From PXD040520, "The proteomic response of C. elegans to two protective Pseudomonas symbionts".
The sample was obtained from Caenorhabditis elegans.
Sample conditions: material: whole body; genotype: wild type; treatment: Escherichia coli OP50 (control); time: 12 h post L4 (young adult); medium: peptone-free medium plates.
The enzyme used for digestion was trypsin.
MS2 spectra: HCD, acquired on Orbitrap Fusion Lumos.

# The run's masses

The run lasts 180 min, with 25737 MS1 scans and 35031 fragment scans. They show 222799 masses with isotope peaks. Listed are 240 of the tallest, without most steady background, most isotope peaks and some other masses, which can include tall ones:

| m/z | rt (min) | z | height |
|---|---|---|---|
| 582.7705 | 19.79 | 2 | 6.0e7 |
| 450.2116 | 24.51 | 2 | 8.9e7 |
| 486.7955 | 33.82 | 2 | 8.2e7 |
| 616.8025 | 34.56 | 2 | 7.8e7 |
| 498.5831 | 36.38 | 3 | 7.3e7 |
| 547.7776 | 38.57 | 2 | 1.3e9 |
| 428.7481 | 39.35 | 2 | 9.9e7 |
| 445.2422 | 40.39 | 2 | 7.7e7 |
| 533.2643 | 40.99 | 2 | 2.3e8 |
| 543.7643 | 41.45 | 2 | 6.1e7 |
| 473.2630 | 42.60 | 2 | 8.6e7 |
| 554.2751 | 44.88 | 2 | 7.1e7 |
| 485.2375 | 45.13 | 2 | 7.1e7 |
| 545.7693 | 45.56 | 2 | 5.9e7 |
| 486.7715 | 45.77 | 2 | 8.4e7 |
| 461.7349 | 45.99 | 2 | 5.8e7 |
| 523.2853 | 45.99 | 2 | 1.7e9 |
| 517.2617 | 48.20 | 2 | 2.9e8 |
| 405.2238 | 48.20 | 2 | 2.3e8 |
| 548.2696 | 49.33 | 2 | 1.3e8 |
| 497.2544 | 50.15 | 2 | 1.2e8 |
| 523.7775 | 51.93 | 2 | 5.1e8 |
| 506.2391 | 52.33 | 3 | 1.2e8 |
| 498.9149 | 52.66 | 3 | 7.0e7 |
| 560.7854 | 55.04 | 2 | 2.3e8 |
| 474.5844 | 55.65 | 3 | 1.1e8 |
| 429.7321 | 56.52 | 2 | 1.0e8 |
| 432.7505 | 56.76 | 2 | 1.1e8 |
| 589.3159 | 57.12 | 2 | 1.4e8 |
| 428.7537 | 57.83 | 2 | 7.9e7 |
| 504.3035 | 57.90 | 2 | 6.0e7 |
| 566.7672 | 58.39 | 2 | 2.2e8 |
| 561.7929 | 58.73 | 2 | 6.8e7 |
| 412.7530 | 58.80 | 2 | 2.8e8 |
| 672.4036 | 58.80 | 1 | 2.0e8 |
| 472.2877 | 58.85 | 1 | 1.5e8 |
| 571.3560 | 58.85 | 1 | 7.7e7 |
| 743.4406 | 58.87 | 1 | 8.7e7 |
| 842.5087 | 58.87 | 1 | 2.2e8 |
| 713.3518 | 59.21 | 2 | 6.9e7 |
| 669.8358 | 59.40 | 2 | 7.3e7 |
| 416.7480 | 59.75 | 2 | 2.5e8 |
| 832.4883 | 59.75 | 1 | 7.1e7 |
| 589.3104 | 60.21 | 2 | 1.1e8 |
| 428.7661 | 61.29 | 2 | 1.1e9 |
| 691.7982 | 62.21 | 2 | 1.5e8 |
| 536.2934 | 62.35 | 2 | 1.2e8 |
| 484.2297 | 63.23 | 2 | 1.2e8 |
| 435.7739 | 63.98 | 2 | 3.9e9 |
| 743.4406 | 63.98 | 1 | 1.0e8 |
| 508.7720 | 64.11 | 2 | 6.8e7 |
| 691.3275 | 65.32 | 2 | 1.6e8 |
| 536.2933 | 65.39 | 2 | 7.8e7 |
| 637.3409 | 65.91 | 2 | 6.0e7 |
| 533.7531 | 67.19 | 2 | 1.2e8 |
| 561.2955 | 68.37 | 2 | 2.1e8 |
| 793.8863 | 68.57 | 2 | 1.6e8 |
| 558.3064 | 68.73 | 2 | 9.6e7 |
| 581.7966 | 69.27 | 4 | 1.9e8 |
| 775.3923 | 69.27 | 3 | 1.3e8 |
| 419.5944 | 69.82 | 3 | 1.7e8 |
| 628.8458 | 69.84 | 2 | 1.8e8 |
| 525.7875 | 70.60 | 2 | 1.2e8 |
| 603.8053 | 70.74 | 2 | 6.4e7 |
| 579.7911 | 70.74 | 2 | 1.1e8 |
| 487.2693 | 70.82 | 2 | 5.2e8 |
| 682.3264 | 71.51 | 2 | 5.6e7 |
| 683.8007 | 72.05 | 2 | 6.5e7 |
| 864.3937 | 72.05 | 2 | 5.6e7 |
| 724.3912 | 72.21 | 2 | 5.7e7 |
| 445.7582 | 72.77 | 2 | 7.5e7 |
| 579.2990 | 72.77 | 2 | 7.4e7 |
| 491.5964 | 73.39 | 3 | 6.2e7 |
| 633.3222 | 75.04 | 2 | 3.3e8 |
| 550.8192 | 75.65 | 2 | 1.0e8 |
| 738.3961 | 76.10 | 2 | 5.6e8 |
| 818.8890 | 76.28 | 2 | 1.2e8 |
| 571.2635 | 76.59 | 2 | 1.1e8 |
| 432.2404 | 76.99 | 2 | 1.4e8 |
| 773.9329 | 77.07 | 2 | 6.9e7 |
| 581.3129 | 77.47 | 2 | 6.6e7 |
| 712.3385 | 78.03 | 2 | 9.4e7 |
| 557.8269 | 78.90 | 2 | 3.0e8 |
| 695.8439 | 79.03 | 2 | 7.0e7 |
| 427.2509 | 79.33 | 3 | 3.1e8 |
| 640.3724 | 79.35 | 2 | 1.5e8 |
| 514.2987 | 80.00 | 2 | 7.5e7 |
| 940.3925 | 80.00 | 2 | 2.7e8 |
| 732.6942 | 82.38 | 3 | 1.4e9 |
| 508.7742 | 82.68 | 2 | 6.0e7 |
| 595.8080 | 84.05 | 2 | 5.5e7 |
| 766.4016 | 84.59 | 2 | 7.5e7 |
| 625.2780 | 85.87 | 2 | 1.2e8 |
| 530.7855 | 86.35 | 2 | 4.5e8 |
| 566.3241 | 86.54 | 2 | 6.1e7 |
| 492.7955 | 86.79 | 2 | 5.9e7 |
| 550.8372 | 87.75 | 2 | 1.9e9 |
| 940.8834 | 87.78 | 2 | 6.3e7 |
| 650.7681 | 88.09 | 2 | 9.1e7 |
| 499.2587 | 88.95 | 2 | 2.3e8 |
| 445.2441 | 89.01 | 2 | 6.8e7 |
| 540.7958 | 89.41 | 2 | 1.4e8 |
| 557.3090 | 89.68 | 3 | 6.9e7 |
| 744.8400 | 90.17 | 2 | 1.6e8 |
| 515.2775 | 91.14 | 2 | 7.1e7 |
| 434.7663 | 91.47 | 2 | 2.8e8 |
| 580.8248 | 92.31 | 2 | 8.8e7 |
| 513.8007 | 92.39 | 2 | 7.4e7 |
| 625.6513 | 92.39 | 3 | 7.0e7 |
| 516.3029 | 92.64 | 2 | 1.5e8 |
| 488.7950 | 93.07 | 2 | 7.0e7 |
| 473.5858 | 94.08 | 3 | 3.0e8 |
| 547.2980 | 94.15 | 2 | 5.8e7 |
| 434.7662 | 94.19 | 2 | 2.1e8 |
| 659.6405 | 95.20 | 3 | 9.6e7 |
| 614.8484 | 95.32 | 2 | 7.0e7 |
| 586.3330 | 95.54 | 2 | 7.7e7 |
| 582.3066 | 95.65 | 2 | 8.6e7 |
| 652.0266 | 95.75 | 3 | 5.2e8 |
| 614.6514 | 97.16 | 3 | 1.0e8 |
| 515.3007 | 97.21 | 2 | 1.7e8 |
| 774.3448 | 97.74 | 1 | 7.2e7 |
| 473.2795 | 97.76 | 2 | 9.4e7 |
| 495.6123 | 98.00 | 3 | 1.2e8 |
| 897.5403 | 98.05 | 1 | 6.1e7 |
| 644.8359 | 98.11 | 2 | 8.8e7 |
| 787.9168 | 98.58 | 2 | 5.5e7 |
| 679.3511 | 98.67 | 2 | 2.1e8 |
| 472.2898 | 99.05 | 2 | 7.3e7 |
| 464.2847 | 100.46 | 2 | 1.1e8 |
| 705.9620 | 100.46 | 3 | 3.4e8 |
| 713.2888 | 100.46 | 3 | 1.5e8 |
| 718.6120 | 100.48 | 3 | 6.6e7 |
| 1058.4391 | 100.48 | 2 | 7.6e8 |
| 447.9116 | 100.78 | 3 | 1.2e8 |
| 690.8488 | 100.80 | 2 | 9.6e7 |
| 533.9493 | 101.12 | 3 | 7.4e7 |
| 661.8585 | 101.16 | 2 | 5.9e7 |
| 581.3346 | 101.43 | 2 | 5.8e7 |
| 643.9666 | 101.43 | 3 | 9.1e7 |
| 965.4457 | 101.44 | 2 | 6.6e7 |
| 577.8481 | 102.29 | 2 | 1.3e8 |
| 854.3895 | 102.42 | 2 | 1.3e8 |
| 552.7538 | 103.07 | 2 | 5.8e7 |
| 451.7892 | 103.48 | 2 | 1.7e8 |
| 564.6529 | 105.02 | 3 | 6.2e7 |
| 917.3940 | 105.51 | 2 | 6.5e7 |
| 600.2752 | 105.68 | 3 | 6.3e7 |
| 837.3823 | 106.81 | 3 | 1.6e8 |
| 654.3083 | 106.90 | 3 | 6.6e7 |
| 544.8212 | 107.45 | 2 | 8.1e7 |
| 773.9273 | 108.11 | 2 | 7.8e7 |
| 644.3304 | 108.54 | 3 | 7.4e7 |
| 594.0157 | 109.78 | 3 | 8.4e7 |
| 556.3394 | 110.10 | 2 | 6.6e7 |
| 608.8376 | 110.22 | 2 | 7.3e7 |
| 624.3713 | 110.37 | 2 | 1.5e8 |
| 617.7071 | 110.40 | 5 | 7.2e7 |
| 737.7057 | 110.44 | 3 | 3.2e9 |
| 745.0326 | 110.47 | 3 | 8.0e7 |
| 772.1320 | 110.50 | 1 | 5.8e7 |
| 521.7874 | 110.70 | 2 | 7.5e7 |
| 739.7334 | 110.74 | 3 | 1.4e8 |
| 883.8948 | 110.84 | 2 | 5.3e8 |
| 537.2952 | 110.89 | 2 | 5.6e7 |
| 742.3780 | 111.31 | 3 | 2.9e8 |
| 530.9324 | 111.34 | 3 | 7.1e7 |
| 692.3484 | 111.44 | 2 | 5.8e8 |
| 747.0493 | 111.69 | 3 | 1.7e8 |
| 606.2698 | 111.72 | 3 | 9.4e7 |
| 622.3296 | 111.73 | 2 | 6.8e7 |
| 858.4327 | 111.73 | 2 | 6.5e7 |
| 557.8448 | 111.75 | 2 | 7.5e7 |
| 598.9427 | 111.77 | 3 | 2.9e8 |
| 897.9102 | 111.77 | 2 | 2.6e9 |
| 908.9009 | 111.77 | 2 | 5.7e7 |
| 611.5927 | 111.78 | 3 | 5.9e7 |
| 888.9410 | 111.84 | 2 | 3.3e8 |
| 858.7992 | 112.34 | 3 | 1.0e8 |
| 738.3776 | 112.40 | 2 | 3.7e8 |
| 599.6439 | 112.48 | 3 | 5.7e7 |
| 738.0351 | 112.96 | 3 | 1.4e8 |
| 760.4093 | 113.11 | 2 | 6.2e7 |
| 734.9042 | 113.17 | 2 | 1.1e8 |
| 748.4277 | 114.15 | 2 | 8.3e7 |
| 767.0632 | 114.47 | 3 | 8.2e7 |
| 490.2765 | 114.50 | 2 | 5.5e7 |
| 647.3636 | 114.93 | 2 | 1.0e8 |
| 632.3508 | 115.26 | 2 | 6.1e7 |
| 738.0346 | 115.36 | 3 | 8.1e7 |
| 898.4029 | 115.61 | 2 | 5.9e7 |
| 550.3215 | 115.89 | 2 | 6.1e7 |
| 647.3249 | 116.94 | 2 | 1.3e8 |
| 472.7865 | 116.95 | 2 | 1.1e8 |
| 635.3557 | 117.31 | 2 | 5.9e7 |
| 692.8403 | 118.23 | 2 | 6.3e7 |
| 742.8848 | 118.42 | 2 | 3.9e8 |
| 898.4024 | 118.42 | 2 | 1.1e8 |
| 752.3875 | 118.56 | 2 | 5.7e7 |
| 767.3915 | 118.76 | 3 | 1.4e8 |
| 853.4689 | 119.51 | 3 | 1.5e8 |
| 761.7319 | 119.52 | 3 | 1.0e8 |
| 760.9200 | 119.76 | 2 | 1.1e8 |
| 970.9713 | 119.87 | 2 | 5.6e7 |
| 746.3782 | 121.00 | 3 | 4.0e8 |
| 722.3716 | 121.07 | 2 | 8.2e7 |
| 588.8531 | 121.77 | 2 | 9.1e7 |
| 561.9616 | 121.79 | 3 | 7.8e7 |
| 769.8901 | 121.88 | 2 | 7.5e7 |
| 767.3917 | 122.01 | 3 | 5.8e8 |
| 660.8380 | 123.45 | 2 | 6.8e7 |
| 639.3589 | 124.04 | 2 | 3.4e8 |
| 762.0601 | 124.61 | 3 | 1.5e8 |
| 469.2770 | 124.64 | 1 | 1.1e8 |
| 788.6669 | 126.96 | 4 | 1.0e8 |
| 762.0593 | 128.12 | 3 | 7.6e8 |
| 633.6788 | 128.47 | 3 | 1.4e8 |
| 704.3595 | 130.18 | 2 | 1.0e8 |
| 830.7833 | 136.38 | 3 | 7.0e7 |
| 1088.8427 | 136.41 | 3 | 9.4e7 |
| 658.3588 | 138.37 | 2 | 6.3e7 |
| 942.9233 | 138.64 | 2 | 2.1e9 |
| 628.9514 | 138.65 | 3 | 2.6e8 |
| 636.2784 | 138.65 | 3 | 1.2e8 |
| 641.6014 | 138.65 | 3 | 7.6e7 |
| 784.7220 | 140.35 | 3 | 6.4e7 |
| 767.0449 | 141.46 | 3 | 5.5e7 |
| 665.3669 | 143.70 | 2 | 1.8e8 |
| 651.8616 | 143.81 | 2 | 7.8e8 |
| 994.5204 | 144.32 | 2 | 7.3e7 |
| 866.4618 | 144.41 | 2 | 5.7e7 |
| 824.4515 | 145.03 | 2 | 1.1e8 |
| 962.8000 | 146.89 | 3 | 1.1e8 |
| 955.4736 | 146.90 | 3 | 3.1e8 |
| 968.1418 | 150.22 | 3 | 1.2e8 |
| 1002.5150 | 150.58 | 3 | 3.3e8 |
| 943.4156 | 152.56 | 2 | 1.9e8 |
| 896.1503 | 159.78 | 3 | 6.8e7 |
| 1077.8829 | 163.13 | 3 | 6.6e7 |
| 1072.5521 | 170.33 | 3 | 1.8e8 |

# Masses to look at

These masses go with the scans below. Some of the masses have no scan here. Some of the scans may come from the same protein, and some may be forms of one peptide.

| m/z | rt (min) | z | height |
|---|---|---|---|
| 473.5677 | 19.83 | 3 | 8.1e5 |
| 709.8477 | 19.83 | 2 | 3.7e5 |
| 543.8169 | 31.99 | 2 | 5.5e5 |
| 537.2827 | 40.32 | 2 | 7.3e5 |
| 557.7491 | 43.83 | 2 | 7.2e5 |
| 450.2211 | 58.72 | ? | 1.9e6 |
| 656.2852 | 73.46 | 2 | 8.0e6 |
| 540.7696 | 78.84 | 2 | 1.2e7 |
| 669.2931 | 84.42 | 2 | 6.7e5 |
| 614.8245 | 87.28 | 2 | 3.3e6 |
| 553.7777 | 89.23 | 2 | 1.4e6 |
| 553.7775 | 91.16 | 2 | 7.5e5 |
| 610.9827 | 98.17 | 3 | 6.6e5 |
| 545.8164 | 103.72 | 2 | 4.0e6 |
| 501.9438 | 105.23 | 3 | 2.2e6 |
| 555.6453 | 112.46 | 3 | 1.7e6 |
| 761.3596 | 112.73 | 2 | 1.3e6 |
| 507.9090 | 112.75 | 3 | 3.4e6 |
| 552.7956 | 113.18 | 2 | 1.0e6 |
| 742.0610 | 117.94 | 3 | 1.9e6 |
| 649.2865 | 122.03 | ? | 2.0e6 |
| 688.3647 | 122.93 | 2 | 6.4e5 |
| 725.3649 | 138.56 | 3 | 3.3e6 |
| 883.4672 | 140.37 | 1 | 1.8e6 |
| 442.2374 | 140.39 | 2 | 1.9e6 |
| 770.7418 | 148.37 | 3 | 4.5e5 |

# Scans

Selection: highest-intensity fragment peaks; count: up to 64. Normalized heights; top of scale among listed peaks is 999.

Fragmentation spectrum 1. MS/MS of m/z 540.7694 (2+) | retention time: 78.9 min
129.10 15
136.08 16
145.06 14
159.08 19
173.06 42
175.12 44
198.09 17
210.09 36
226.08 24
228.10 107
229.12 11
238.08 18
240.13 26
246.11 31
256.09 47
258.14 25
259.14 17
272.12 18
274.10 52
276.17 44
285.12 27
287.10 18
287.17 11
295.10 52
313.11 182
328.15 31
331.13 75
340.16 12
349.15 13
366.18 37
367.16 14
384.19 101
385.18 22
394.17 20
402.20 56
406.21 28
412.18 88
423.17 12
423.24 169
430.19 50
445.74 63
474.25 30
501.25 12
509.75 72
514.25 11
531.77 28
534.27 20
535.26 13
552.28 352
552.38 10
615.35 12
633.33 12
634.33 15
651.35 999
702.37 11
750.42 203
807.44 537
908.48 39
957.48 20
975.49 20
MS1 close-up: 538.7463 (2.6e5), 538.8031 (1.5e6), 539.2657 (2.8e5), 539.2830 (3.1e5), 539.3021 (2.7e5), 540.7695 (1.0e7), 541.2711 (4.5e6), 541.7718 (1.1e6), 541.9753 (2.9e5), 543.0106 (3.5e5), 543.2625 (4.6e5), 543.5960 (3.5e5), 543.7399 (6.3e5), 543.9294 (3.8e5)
Candidate peptides:
1. DGTGVVEFTR (99%)
From: Probable splicing factor, arginine/serine-rich 3 (rsp-3, Q9NEW6)
Ion assignments:
- a2, 145.06
- internal GT, 159.08
- b2, 173.06
- y1, 175.12
- internal VE, 229.12
- internal TGV-H2O, 240.13
- a3, 246.11
- b3-H2O, 256.09
- internal TGV, 258.14
- y2-NH3, 259.14
- b3, 274.10
- y2, 276.17
- b4-H2O, 313.11
- b4, 331.13
- a5, 402.20
- y3-NH3, 406.21
- b5-H2O, 412.18
- y3, 423.24
- b5, 430.19
- y8-H2O++, 445.74
- y9-H2O++, 474.25
- precursor-H2O++, 531.77
- y4-H2O, 534.27
- y4, 552.28
- y5, 651.35
- y6, 750.42
- y7, 807.44
- y8, 908.48

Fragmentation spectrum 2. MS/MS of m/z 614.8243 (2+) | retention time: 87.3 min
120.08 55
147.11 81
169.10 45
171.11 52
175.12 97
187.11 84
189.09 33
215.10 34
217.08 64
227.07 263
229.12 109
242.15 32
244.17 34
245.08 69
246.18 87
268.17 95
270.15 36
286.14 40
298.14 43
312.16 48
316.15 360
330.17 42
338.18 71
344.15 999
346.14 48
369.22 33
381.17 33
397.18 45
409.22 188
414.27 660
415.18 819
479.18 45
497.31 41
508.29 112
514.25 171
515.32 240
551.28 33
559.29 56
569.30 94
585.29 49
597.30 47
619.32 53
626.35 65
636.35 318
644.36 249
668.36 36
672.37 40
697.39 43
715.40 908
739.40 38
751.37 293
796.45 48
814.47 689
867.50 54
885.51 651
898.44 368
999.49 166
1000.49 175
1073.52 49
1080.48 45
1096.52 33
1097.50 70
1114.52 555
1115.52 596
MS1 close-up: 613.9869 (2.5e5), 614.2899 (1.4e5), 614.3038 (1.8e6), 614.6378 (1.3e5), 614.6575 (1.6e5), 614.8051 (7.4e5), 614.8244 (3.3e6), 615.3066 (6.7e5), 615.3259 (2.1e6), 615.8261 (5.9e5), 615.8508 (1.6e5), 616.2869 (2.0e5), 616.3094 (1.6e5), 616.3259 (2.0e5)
Candidate peptides:
1. (ac)-SDVAVAETPAVK (99%)
From: Putative histone H1.6 (hil-6, O16277) (or a close relative)
Ion assignments:
- y1, 147.11
- internal PA, 169.10
- internal VA, 171.11
- internal DV-CO, 187.11
- internal DV, 215.10
- a2, 217.08
- b2-H2O, 227.07
- internal AVA, 242.15
- b2, 245.08
- y2, 246.18
- internal PAV, 268.17
- internal TPA, 270.15
- internal DVA, 286.14
- a3, 316.15
- b3, 344.15
- internal TPAV, 369.22
- b4-H2O, 397.18
- y4, 414.27
- b4, 415.18
- y5-H2O, 497.31
- b5, 514.25
- y5, 515.32
- b6, 585.29
- y6-H2O, 626.35
- y6, 644.36
- y7-H2O, 697.39
- y7, 715.40
- y8-H2O, 796.45
- y8, 814.47
- y9-H2O, 867.50
- y9, 885.51

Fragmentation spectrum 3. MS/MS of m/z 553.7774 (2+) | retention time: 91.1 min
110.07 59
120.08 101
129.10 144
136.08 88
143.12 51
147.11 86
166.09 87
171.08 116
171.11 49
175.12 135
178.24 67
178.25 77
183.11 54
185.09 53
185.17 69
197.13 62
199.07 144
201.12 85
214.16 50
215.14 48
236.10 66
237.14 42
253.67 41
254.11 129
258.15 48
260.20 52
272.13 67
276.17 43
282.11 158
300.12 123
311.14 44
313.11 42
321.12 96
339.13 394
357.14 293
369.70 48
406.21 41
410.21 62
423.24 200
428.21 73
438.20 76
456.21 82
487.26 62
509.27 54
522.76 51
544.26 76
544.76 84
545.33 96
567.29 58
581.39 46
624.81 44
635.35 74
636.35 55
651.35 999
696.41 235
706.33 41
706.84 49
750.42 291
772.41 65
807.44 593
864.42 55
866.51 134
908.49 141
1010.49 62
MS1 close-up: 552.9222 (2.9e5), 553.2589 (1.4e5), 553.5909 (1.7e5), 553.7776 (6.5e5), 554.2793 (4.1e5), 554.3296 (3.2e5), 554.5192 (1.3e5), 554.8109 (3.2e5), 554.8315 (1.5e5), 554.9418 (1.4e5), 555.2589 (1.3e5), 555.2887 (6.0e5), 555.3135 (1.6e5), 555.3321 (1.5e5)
Against scan 1, this peptide measures about 26.02 Da heavier. Shared peaks include that scan's y1, y2, y3, y5, y6, y7 and y8. Shifted by that mass: scan 1's b2 to 199.07, b3 to 300.12, b4 to 357.14, b5 to 456.21.
Candidate peptides:
1. (+26)-DGTGVVEFTR (90%)
From: Probable splicing factor, arginine/serine-rich 3 (rsp-3, Q9NEW6)
Ion assignments:
- Imm-F, 120.08
- a2, 171.08
- y1, 175.12
- b2, 199.07
- internal TGV, 258.15
- a3, 272.13
- y2, 276.17
- b3-H2O, 282.11
- b3, 300.12
- b4-H2O, 339.13
- b4, 357.14
- y3-NH3, 406.21
- y3, 423.24
- a5, 428.21
- b5-H2O, 438.20
- b5, 456.21
- y5, 651.35
- y6, 750.42
- y7, 807.44
- y8, 908.49

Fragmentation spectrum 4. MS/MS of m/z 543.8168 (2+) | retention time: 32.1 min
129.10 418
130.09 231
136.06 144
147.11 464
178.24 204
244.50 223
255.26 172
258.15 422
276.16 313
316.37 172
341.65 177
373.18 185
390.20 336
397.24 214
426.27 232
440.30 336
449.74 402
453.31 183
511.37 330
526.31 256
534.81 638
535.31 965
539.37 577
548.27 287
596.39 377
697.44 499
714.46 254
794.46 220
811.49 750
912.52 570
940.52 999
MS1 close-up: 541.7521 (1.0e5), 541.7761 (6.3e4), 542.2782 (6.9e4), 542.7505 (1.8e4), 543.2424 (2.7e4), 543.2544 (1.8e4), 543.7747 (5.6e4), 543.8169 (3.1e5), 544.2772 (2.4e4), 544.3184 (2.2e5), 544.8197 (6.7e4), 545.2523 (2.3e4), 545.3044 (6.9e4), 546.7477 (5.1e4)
Candidate peptides:
1. RLVAVGTNEK (99%)
From: tRNA (guanine-N(7)-)-methyltransferase non-catalytic subunit (wdr-4, Q23232)
Ion assignments:
- y1-H2O, 129.10
- y1-NH3, 130.09
- y1, 147.11
- y2-H2O, 258.15
- y2, 276.16
- y3-NH3, 373.18
- y3, 390.20
- b8-H2O++, 397.24
- b4, 440.30
- a5, 511.37
- precursor-H2O++, 534.81
- precursor-NH3++, 535.31
- b5, 539.37
- y5, 548.27
- b6, 596.39
- b7, 697.44
- b8-NH3, 794.46
- b8, 811.49
- y9-H2O, 912.52
- b9, 940.52

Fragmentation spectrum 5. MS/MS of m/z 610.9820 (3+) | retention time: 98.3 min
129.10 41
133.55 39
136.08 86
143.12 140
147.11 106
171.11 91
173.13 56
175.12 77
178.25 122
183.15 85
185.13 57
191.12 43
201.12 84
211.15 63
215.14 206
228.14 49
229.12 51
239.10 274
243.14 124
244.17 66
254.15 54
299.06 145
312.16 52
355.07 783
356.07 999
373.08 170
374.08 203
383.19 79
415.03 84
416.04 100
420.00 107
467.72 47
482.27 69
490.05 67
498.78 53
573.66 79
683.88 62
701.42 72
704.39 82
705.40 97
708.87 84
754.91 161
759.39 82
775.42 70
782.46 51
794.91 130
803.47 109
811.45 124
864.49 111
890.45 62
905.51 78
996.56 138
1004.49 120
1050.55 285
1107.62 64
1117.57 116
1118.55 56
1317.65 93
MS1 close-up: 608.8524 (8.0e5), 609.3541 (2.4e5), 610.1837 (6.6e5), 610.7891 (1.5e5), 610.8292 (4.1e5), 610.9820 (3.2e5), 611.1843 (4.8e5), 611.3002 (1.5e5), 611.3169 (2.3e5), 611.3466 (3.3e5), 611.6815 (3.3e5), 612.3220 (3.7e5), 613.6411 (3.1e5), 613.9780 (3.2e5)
Candidate peptides:
1. LEATVAEINDELEKEK (99%)
From: Non-muscle myosin heavy chain II (nmy-2, Q22869)
Ion assignments:
- y1-H2O, 129.10
- y1, 147.11
- a2, 215.14
- b2, 243.14
- y12++, 708.87
- y13++, 759.39
- y6, 775.42
- y14++, 794.91
- y7, 890.45
- y8, 1004.49
- y9, 1117.57
- y11, 1317.65

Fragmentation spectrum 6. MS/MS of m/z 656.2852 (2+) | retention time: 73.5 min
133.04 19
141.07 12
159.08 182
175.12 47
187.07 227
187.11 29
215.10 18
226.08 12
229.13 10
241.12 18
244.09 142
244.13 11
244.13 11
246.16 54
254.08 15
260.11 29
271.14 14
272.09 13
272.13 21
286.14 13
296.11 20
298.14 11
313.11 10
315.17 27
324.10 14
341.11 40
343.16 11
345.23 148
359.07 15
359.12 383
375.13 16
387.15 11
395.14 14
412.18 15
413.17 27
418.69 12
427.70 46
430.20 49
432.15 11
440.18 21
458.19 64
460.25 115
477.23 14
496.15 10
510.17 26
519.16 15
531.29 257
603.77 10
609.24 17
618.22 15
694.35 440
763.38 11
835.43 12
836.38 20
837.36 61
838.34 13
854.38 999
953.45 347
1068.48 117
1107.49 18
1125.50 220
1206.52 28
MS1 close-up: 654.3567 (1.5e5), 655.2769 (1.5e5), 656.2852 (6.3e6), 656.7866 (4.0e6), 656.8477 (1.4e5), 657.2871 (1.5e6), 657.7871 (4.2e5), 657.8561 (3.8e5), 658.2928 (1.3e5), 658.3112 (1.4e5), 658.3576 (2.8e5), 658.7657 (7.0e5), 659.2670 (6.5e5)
Candidate peptides:
1. DAGDVC(cam)YADVAR (99%)
From: Probable splicing factor, arginine/serine-rich 3 (rsp-3, Q9NEW6)
Ion assignments:
- Imm-C(cam), 133.04
- a2, 159.08
- y1, 175.12
- b2, 187.07
- internal DV-CO, 187.11
- internal DV, 215.10
- b3-H2O, 226.08
- y2-NH3, 229.13
- b3, 244.09
- y2, 246.16
- internal VC(cam), 260.11
- internal GDV, 272.13
- internal ADV, 286.14
- internal C(cam)Y-CO, 296.11
- internal C(cam)Y, 324.10
- b4-H2O, 341.11
- internal AGDV, 343.16
- y3, 345.23
- b4, 359.12
- internal DVC(cam), 375.13
- y7++, 427.70
- a5, 430.20
- internal GDVC(cam), 432.15
- b5-H2O, 440.18
- b5, 458.19
- y4, 460.25
- y8++, 477.23
- internal C(cam)YAD, 510.17
- y5, 531.29
- b6, 618.22
- y6, 694.35
- y7-H2O, 836.38
- y7-NH3, 837.36
- y7, 854.38
- y8, 953.45
- y9, 1068.48
- y10-H2O, 1107.49
- y10, 1125.50

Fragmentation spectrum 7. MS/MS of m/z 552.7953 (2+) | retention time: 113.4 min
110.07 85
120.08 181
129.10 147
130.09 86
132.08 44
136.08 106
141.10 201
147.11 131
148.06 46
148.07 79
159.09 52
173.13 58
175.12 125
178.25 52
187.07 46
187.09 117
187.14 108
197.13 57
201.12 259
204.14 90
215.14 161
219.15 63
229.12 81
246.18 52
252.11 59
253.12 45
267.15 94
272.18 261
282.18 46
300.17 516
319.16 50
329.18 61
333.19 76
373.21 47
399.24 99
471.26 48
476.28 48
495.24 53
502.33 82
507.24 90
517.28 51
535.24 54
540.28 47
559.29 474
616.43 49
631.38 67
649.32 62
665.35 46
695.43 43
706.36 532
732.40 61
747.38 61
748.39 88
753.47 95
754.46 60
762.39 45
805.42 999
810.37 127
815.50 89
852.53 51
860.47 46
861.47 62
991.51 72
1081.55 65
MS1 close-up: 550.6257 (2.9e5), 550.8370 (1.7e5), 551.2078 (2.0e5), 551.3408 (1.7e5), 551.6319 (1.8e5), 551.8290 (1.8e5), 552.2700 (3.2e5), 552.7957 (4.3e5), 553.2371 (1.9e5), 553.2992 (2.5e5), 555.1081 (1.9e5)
Candidate peptides:
1. LWVFPEGTR (99%)
From: Putative 1-acyl-sn-glycerol-3-phosphate acyltransferase acl-2 (acl-2, Q22267)
Ion assignments:
- Imm-F, 120.08
- Imm-W, 159.09
- y1, 175.12
- internal EG, 187.07
- a2, 272.18
- b2, 300.17
- y3, 333.19
- b3, 399.24
- y5, 559.29
- y6, 706.36
- y7, 805.42
- y8, 991.51

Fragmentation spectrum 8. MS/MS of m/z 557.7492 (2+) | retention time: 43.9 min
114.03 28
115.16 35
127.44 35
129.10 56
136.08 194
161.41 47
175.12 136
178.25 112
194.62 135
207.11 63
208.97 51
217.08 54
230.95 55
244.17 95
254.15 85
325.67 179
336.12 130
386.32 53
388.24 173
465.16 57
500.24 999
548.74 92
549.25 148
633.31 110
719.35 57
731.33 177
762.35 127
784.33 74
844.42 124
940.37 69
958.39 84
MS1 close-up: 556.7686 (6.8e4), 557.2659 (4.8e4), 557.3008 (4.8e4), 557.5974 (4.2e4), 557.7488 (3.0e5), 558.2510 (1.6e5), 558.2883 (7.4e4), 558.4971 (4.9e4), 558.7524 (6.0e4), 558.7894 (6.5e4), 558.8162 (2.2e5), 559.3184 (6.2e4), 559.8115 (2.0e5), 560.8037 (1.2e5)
Candidate peptides:
1. DGYEFDGRR (95%)
From: Probable splicing factor, arginine/serine-rich 3 (rsp-3, Q9NEW6)
Ion assignments:
- Imm-Y, 136.08
- y1, 175.12
- y5++, 325.67
- b3, 336.12
- y3, 388.24
- b4, 465.16
- y8++, 500.24
- precursor-H2O++, 548.74
- y5-NH3, 633.31
- y6-NH3, 762.35

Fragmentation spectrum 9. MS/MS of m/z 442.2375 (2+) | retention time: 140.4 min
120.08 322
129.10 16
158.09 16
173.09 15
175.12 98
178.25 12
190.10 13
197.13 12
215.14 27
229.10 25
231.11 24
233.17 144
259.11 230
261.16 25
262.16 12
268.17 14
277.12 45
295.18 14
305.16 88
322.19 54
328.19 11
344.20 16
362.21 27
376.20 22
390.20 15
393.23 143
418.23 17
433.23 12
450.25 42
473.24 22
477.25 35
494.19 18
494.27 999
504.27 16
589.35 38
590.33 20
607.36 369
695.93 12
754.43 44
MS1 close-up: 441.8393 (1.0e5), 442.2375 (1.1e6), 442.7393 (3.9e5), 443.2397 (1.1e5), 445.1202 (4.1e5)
Candidate peptides:
1. (ac)-SFITAFR (99%)
From: tRNA (guanine-N(7)-)-methyltransferase non-catalytic subunit (wdr-4, Q23232)
Ion assignments:
- Imm-F, 120.08
- y1-NH3, 158.09
- internal TA, 173.09
- y1, 175.12
- internal IT-H2O, 197.13
- internal IT, 215.14
- internal FI-CO, 233.17
- b2-H2O, 259.11
- internal FI, 261.16
- b2, 277.12
- y5-H2O++, 295.18
- y2-NH3, 305.16
- y2, 322.19
- a3, 362.21
- y3-NH3, 376.20
- b3, 390.20
- y3, 393.23
- precursor-H2O++, 433.23
- b4-H2O, 473.24
- y4-NH3, 477.25
- y4, 494.27
- y5-H2O, 589.35
- y5-NH3, 590.33
- y5, 607.36
- y6, 754.43

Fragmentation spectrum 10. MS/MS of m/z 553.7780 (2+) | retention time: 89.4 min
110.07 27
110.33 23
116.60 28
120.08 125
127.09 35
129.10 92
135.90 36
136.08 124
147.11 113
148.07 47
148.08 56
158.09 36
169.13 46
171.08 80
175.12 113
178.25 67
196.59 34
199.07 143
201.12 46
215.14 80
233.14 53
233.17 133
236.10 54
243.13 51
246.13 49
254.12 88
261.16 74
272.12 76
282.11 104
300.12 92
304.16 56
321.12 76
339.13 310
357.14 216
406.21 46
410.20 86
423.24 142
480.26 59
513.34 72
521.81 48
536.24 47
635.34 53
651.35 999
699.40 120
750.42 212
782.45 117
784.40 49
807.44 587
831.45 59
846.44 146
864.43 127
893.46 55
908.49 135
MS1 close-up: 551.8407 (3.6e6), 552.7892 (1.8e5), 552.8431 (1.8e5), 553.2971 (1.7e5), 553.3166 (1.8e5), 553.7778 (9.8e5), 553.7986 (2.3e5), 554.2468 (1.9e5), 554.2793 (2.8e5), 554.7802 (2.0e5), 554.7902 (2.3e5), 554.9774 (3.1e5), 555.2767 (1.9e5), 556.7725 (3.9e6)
Same precursor as scan 3, but 2 min earlier. Shared peaks include that scan's b3, b4, y1, y3, y5, y6, y7 and y8.
Candidate peptides:
1. (+26)-DGTGVVEFTR (90%)
From: Probable splicing factor, arginine/serine-rich 3 (rsp-3, Q9NEW6)
Ion assignments:
- Imm-F, 120.08
- y1-NH3, 158.09
- a2, 171.08
- y1, 175.12
- b2, 199.07
- a3, 272.12
- b3-H2O, 282.11
- b3, 300.12
- b4-H2O, 339.13
- b4, 357.14
- y3-NH3, 406.21
- y3, 423.24
- y5, 651.35
- y6, 750.42
- y7, 807.44
- y8, 908.49

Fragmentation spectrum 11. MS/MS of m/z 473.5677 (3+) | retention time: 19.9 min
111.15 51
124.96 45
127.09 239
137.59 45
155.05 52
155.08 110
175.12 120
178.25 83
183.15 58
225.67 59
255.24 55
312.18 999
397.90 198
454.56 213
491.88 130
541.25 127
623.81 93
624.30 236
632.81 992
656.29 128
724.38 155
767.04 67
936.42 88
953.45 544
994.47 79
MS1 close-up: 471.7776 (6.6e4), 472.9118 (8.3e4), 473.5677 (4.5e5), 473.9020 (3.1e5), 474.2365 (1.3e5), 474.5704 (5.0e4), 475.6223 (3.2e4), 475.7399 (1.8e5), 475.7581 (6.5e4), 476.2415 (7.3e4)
Candidate peptides:
1. GPGGRPLQDGGDHR (90%)
From: Probable splicing factor, arginine/serine-rich 3 (rsp-3, Q9NEW6)
Ion assignments:
- a2, 127.09
- b2, 155.08
- y1, 175.12
- y2, 312.18
- y13+++, 454.56
- y5, 541.25
- y12-H2O++, 623.81
- y12-NH3++, 624.30
- y12++, 632.81
- y9, 994.47

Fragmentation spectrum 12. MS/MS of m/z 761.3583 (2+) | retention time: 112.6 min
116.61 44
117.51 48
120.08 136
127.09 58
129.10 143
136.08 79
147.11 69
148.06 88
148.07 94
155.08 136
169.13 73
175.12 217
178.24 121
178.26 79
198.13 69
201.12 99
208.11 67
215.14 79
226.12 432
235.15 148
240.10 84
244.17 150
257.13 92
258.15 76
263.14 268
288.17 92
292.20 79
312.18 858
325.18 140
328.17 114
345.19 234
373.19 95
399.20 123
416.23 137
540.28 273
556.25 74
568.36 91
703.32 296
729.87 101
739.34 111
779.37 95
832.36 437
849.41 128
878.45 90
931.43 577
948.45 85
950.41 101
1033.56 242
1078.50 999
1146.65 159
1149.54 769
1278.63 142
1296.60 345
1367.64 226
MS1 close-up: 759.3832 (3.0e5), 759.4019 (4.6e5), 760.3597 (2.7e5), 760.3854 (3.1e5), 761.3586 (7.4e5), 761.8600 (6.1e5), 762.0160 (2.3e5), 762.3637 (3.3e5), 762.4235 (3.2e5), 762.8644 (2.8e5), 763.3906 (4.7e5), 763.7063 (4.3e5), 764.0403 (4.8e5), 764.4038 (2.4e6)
Candidate peptides:
1. GPAFAFVEFEDHR (99%)
From: Probable splicing factor, arginine/serine-rich 3 (rsp-3, Q9NEW6)
Ion assignments:
- Imm-F, 120.08
- a2, 127.09
- b2, 155.08
- y1, 175.12
- a3, 198.13
- b3-H2O, 208.11
- b3, 226.12
- y2, 312.18
- a4, 345.19
- b4, 373.19
- y4, 556.25
- y5, 703.32
- y6, 832.36
- y7, 931.43
- y8, 1078.50
- y9, 1149.54
- y10, 1296.60
- y11, 1367.64

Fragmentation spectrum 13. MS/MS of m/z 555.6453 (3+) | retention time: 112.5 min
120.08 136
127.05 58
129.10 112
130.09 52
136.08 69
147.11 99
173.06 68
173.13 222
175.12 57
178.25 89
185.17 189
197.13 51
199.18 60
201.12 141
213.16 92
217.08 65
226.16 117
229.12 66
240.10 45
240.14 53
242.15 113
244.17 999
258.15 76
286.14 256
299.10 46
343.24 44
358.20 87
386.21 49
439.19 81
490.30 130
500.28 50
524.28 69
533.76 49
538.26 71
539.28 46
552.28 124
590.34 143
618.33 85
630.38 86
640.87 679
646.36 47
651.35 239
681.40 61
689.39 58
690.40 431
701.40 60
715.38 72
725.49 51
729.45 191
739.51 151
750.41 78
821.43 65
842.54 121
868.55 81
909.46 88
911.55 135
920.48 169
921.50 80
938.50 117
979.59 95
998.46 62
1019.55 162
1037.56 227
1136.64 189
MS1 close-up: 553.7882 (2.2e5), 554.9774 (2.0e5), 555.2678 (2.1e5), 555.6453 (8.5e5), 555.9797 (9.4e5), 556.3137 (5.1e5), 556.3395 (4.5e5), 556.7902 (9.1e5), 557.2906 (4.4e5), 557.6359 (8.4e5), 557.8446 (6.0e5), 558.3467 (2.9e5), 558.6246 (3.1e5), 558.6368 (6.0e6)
Candidate peptides:
1. GDIVTAEHIVTSVVPK (99%)
From: tRNA (guanine-N(7)-)-methyltransferase non-catalytic subunit (wdr-4, Q23232)
Ion assignments:
- y1-H2O, 129.10
- y1-NH3, 130.09
- y1, 147.11
- b2, 173.06
- internal VT-CO, 173.13
- internal IV-CO, 185.17
- internal VP, 197.13
- internal VT, 201.12
- internal IV, 213.16
- y2-H2O, 226.16
- internal DI, 229.12
- y2, 244.17
- a3, 258.15
- b3, 286.14
- y3, 343.24
- internal TAEH, 439.19
- y9++, 490.30
- b6-H2O, 539.28
- y11++, 590.34
- y6, 630.38
- y12++, 640.87
- y13-H2O++, 681.40
- y13++, 690.40
- y7, 729.45
- y8, 842.54
- y9, 979.59

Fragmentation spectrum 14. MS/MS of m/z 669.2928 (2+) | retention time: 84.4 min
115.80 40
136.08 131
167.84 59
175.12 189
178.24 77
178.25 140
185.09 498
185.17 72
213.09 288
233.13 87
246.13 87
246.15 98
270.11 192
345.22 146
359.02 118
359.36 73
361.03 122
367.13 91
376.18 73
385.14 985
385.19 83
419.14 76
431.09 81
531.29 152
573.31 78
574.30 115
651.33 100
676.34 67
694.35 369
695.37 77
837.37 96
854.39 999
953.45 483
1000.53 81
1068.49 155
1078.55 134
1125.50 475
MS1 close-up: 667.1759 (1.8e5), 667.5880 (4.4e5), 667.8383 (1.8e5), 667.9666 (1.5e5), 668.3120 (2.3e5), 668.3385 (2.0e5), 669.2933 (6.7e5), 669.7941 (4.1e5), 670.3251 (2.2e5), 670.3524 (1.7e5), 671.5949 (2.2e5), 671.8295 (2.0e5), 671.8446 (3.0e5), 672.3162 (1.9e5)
Compared with scan 6, the neutral mass is about 26.02 Da heavier. The peaks in common include that scan's y2, y3, y5, y6, y7, y8, y9 and y10. Moved by the same mass: scan 6's b2 to 213.09, b3 to 270.11, b4 to 385.14.
Candidate peptides:
1. (+26)-DAGDVC(cam)YADVAR (85%)
2. something unlisted (15%)
From: Probable splicing factor, arginine/serine-rich 3 (rsp-3, Q9NEW6)
Ion assignments:
- Imm-Y, 136.08
- y1, 175.12
- a2, 185.09
- b2, 213.09
- y2, 246.15
- b3, 270.11
- y3, 345.22
- b4-H2O, 367.13
- b4, 385.14
- y5, 531.29
- y6-H2O, 676.34
- y6, 694.35
- y7-NH3, 837.37
- y7, 854.39
- y8, 953.45
- y9, 1068.49
- y10, 1125.50

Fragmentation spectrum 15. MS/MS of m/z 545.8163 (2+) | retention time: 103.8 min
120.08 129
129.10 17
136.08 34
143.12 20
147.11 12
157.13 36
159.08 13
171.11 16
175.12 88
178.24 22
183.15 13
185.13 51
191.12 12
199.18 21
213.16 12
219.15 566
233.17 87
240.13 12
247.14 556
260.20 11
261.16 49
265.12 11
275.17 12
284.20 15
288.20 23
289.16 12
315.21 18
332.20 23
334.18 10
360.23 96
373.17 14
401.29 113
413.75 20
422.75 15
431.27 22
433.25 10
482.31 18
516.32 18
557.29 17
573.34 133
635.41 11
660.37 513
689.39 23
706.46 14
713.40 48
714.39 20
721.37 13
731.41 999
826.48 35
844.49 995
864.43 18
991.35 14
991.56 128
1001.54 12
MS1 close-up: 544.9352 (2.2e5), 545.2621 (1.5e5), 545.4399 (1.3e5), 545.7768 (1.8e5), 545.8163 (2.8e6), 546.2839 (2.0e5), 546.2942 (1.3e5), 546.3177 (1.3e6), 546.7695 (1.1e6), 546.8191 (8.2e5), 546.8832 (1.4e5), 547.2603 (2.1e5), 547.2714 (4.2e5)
Candidate peptides:
1. VFIASGDLIR (99%)
From: tRNA (guanine-N(7)-)-methyltransferase non-catalytic subunit (wdr-4, Q23232)
Ion assignments:
- Imm-F, 120.08
- internal IA-CO, 157.13
- internal AS, 159.08
- y1, 175.12
- internal IA, 185.13
- a2, 219.15
- internal FI-CO, 233.17
- b2, 247.14
- internal FI, 261.16
- y2, 288.20
- internal FIA, 332.20
- b3, 360.23
- y3, 401.29
- y8-H2O++, 413.75
- y8++, 422.75
- b4, 431.27
- y4, 516.32
- y5, 573.34
- y6, 660.37
- y7-H2O, 713.40
- y7-NH3, 714.39
- y7, 731.41
- y8-H2O, 826.48
- y8, 844.49
- y9, 991.56

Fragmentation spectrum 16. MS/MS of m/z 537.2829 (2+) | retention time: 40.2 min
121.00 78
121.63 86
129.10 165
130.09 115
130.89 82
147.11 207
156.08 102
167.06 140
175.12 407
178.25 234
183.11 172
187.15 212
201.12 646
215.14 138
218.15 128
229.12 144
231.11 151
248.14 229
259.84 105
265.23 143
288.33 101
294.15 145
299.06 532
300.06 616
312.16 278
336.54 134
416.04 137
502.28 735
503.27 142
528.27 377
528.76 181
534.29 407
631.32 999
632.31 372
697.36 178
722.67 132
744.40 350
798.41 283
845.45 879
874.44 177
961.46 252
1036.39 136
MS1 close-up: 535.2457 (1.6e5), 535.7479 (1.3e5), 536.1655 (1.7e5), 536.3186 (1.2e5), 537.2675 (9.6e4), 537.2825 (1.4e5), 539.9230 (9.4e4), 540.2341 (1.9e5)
Candidate peptides:
1. EVTLEAQQR (99%)
From: Putative 1-acyl-sn-glycerol-3-phosphate acyltransferase acl-2 (acl-2, Q22267)
Ion assignments:
- y1, 175.12
- internal TL-CO, 187.15
- a2, 201.12
- internal TL, 215.14
- b2, 229.12
- b3-H2O, 312.16
- y4, 502.28
- precursor-H2O++, 528.27
- precursor-NH3++, 528.76
- y5, 631.32
- y6, 744.40
- y7, 845.45

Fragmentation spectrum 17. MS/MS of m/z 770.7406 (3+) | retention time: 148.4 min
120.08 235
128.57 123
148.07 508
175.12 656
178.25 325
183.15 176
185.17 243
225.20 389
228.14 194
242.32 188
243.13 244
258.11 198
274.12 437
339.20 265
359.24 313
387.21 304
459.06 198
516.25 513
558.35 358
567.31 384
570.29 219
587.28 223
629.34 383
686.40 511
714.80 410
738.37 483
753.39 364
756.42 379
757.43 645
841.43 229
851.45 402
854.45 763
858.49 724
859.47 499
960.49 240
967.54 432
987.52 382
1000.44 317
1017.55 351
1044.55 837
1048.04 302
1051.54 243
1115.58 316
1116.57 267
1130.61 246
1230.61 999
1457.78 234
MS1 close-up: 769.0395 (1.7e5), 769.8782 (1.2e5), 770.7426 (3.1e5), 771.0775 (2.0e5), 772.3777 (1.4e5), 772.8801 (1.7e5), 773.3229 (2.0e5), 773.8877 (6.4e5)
Candidate peptides:
1. LC(cam)LELPAGLIDAGETAQQAAIR (99%)
From: Putative nudix hydrolase 2 (ndx-2, O61902)
Ion assignments:
- y1, 175.12
- internal LE, 243.13
- b2, 274.12
- internal LPAG, 339.20
- y3, 359.24
- b3, 387.21
- b4, 516.25
- y5, 558.35
- internal PAGLID, 567.31
- b5, 629.34
- y6, 686.40
- y7, 757.43
- b8, 854.45
- y8, 858.49
- b9, 967.54
- y9, 987.52
- y10, 1044.55
- y11, 1115.58
- y12, 1230.61

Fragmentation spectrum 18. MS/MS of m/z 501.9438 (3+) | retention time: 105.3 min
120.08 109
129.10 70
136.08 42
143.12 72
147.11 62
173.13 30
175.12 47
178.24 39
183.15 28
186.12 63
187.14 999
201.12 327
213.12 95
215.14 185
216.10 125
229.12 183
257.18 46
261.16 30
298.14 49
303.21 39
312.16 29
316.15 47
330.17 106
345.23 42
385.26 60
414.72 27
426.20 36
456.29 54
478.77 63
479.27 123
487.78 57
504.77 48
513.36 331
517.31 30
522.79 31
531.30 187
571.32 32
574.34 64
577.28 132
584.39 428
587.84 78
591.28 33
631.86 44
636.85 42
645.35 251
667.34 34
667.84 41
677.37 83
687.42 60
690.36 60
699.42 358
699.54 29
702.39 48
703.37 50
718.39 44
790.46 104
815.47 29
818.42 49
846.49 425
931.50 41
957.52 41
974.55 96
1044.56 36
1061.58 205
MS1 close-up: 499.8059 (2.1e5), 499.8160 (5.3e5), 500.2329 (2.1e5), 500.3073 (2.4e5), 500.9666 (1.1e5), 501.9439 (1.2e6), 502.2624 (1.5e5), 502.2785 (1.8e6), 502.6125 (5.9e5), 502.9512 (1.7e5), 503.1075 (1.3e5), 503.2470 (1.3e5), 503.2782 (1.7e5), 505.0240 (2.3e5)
Candidate peptides:
1. TLDLSQFDAPIRK (99%)
From: tRNA (guanine-N(7)-)-methyltransferase non-catalytic subunit (wdr-4, Q23232)
Ion assignments:
- Imm-F, 120.08
- y1-H2O, 129.10
- y1, 147.11
- internal LS-CO, 173.13
- a2, 187.14
- internal LS, 201.12
- b2, 215.14
- internal SQ, 216.10
- internal LD, 229.12
- y4++, 257.18
- internal DLS-H2O, 298.14
- y2, 303.21
- b3-H2O, 312.16
- internal DLS, 316.15
- b3, 330.17
- y8-H2O++, 478.77
- y8-NH3++, 479.27
- y8++, 487.78
- y4, 513.36
- y9++, 531.30
- y5, 584.39
- y10++, 587.84
- y11++, 645.35
- y6, 699.42
- y7, 846.49
- y8-NH3, 957.52
- y8, 974.55
- y9-NH3, 1044.56
- y9, 1061.58

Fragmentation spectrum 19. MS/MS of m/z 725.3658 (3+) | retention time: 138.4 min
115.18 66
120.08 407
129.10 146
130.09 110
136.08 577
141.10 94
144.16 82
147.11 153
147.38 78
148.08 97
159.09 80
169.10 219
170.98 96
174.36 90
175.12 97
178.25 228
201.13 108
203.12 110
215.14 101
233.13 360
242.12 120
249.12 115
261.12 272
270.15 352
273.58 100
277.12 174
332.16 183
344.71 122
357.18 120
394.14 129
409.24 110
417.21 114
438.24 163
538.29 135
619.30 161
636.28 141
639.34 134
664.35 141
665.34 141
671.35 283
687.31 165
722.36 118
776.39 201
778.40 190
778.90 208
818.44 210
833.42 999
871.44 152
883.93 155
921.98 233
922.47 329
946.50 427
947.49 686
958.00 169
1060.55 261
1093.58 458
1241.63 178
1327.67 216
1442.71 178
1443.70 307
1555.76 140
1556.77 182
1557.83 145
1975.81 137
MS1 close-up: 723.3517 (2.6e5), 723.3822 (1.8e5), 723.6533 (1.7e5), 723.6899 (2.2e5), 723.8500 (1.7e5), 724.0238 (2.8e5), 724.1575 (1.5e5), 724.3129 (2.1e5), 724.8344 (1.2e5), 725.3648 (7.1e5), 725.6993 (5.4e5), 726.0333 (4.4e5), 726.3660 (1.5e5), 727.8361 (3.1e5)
Candidate peptides:
1. YPATSVIDSFFLGHTEYVK (99%)
From: tRNA (guanine-N(7)-)-methyltransferase non-catalytic subunit (wdr-4, Q23232)
Ion assignments:
- Imm-F, 120.08
- y1-H2O, 129.10
- y1-NH3, 130.09
- Imm-Y, 136.08
- internal PA-CO, 141.10
- y1, 147.11
- internal PA, 169.10
- a2, 233.13
- b2, 261.12
- internal PAT, 270.15
- b3, 332.16
- y3, 409.24
- y7++, 417.21
- y4, 538.29
- b6, 619.30
- y5, 639.34
- y11++, 664.35
- y6, 776.39
- y13++, 778.40
- y13++ isotope, 778.90
- y7, 833.42
- y15++, 871.44
- y16++, 921.98
- y8, 946.50
- y9, 1093.58
- y11, 1327.67
- y12, 1442.71
- y12 isotope, 1443.70
- y13, 1555.76
- y13 isotope, 1556.77

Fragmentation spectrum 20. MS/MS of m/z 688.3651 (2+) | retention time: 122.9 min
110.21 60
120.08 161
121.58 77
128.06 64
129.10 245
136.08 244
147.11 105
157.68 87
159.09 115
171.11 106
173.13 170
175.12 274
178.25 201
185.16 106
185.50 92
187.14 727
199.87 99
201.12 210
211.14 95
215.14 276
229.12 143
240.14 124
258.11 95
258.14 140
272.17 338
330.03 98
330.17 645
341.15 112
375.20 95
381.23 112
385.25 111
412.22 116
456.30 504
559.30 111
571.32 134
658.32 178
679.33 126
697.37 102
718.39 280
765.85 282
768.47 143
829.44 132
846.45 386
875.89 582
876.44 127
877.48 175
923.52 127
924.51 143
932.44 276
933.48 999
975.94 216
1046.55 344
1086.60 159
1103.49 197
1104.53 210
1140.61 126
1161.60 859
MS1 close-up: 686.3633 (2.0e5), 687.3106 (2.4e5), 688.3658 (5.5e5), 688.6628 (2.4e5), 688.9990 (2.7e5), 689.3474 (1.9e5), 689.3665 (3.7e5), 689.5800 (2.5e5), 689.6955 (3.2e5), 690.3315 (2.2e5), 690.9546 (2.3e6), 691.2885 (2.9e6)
Compared with scan 18, the neutral mass is about 128.09 Da lighter. Recurring here: that scan's b2 and b3. Shifted by that mass: that scan's y2 to 175.12 (y1 here), y4 to 385.25 (y3 here), y5 to 456.30 (y4 here), y6 to 571.32 (y5 here), y7 to 718.39 (y6 here).
Candidate peptides:
1. TLDLSQFDAPIR (99%)
From: tRNA (guanine-N(7)-)-methyltransferase non-catalytic subunit (wdr-4, Q23232)
Ion assignments:
- Imm-F, 120.08
- internal LS-CO, 173.13
- y1, 175.12
- a2, 187.14
- internal LS, 201.12
- internal PI, 211.14
- b2, 215.14
- internal LD, 229.12
- b3, 330.17
- y3, 385.25
- y4, 456.30
- y5, 571.32
- y6, 718.39
- y7-NH3, 829.44
- y7, 846.45
- y8, 933.48
- y9, 1046.55
- y10, 1161.60

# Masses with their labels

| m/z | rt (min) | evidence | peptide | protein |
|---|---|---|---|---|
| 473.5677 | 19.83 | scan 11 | GPGGRPLQDGGDHR | rsp-3 |
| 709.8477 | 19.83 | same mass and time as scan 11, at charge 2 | GPGGRPLQDGGDHR | rsp-3 |
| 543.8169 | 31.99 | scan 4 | RLVAVGTNEK | wdr-4 |
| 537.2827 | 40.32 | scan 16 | EVTLEAQQR | acl-2 |
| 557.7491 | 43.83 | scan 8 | DGYEFDGRR | rsp-3 |
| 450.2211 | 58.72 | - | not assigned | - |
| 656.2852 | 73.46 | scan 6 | DAGDVC(cam)YADVAR | rsp-3 |
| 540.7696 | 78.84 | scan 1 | DGTGVVEFTR | rsp-3 |
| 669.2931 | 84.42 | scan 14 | (+26)-DAGDVC(cam)YADVAR | rsp-3 |
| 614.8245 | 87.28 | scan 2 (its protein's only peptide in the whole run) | (ac)-SDVAVAETPAVK | hil-6 (or a close relative) (rests on one peptide) |
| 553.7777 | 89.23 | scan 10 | (+26)-DGTGVVEFTR | rsp-3 |
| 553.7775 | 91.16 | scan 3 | (+26)-DGTGVVEFTR | rsp-3 |
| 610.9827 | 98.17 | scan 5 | LEATVAEINDELEKEK | nmy-2 |
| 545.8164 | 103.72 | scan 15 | VFIASGDLIR | wdr-4 |
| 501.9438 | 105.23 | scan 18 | TLDLSQFDAPIRK | wdr-4 |
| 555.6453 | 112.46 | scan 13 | GDIVTAEHIVTSVVPK | wdr-4 |
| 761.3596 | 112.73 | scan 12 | GPAFAFVEFEDHR | rsp-3 |
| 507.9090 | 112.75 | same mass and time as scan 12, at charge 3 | GPAFAFVEFEDHR | rsp-3 |
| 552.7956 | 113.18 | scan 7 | LWVFPEGTR | acl-2 |
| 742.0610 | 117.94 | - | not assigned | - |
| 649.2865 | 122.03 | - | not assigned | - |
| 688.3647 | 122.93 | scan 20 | TLDLSQFDAPIR | wdr-4 |
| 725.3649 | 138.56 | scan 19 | YPATSVIDSFFLGHTEYVK | wdr-4 |
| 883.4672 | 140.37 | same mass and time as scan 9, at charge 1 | (ac)-SFITAFR | wdr-4 |
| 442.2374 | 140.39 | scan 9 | (ac)-SFITAFR | wdr-4 |
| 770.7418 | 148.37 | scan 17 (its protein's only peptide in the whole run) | LC(cam)LELPAGLIDAGETAQQAAIR | ndx-2 (rests on one peptide) |

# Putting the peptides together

- Scans 1, 3, 6, 8, 10, 11, 12 and 14: 5 peptides of Probable splicing factor, arginine/serine-rich 3 (rsp-3, Q9NEW6). These scans cover residues 45-57, 67-75, 88-101 and 145-166 of its 258 residues.
- Scans 4, 9, 13, 15, 18, 19 and 20: 7 peptides of tRNA (guanine-N(7)-)-methyltransferase non-catalytic subunit (wdr-4, Q23232). These scans cover residues 2-8, 11-20, 78-87, 100-115, 184-202 and 235-247 of its 388 residues.
- Scans 7 and 16: 2 peptides of Putative 1-acyl-sn-glycerol-3-phosphate acyltransferase acl-2 (acl-2, Q22267). These scans cover residues 167-175 and 259-267 of its 282 residues.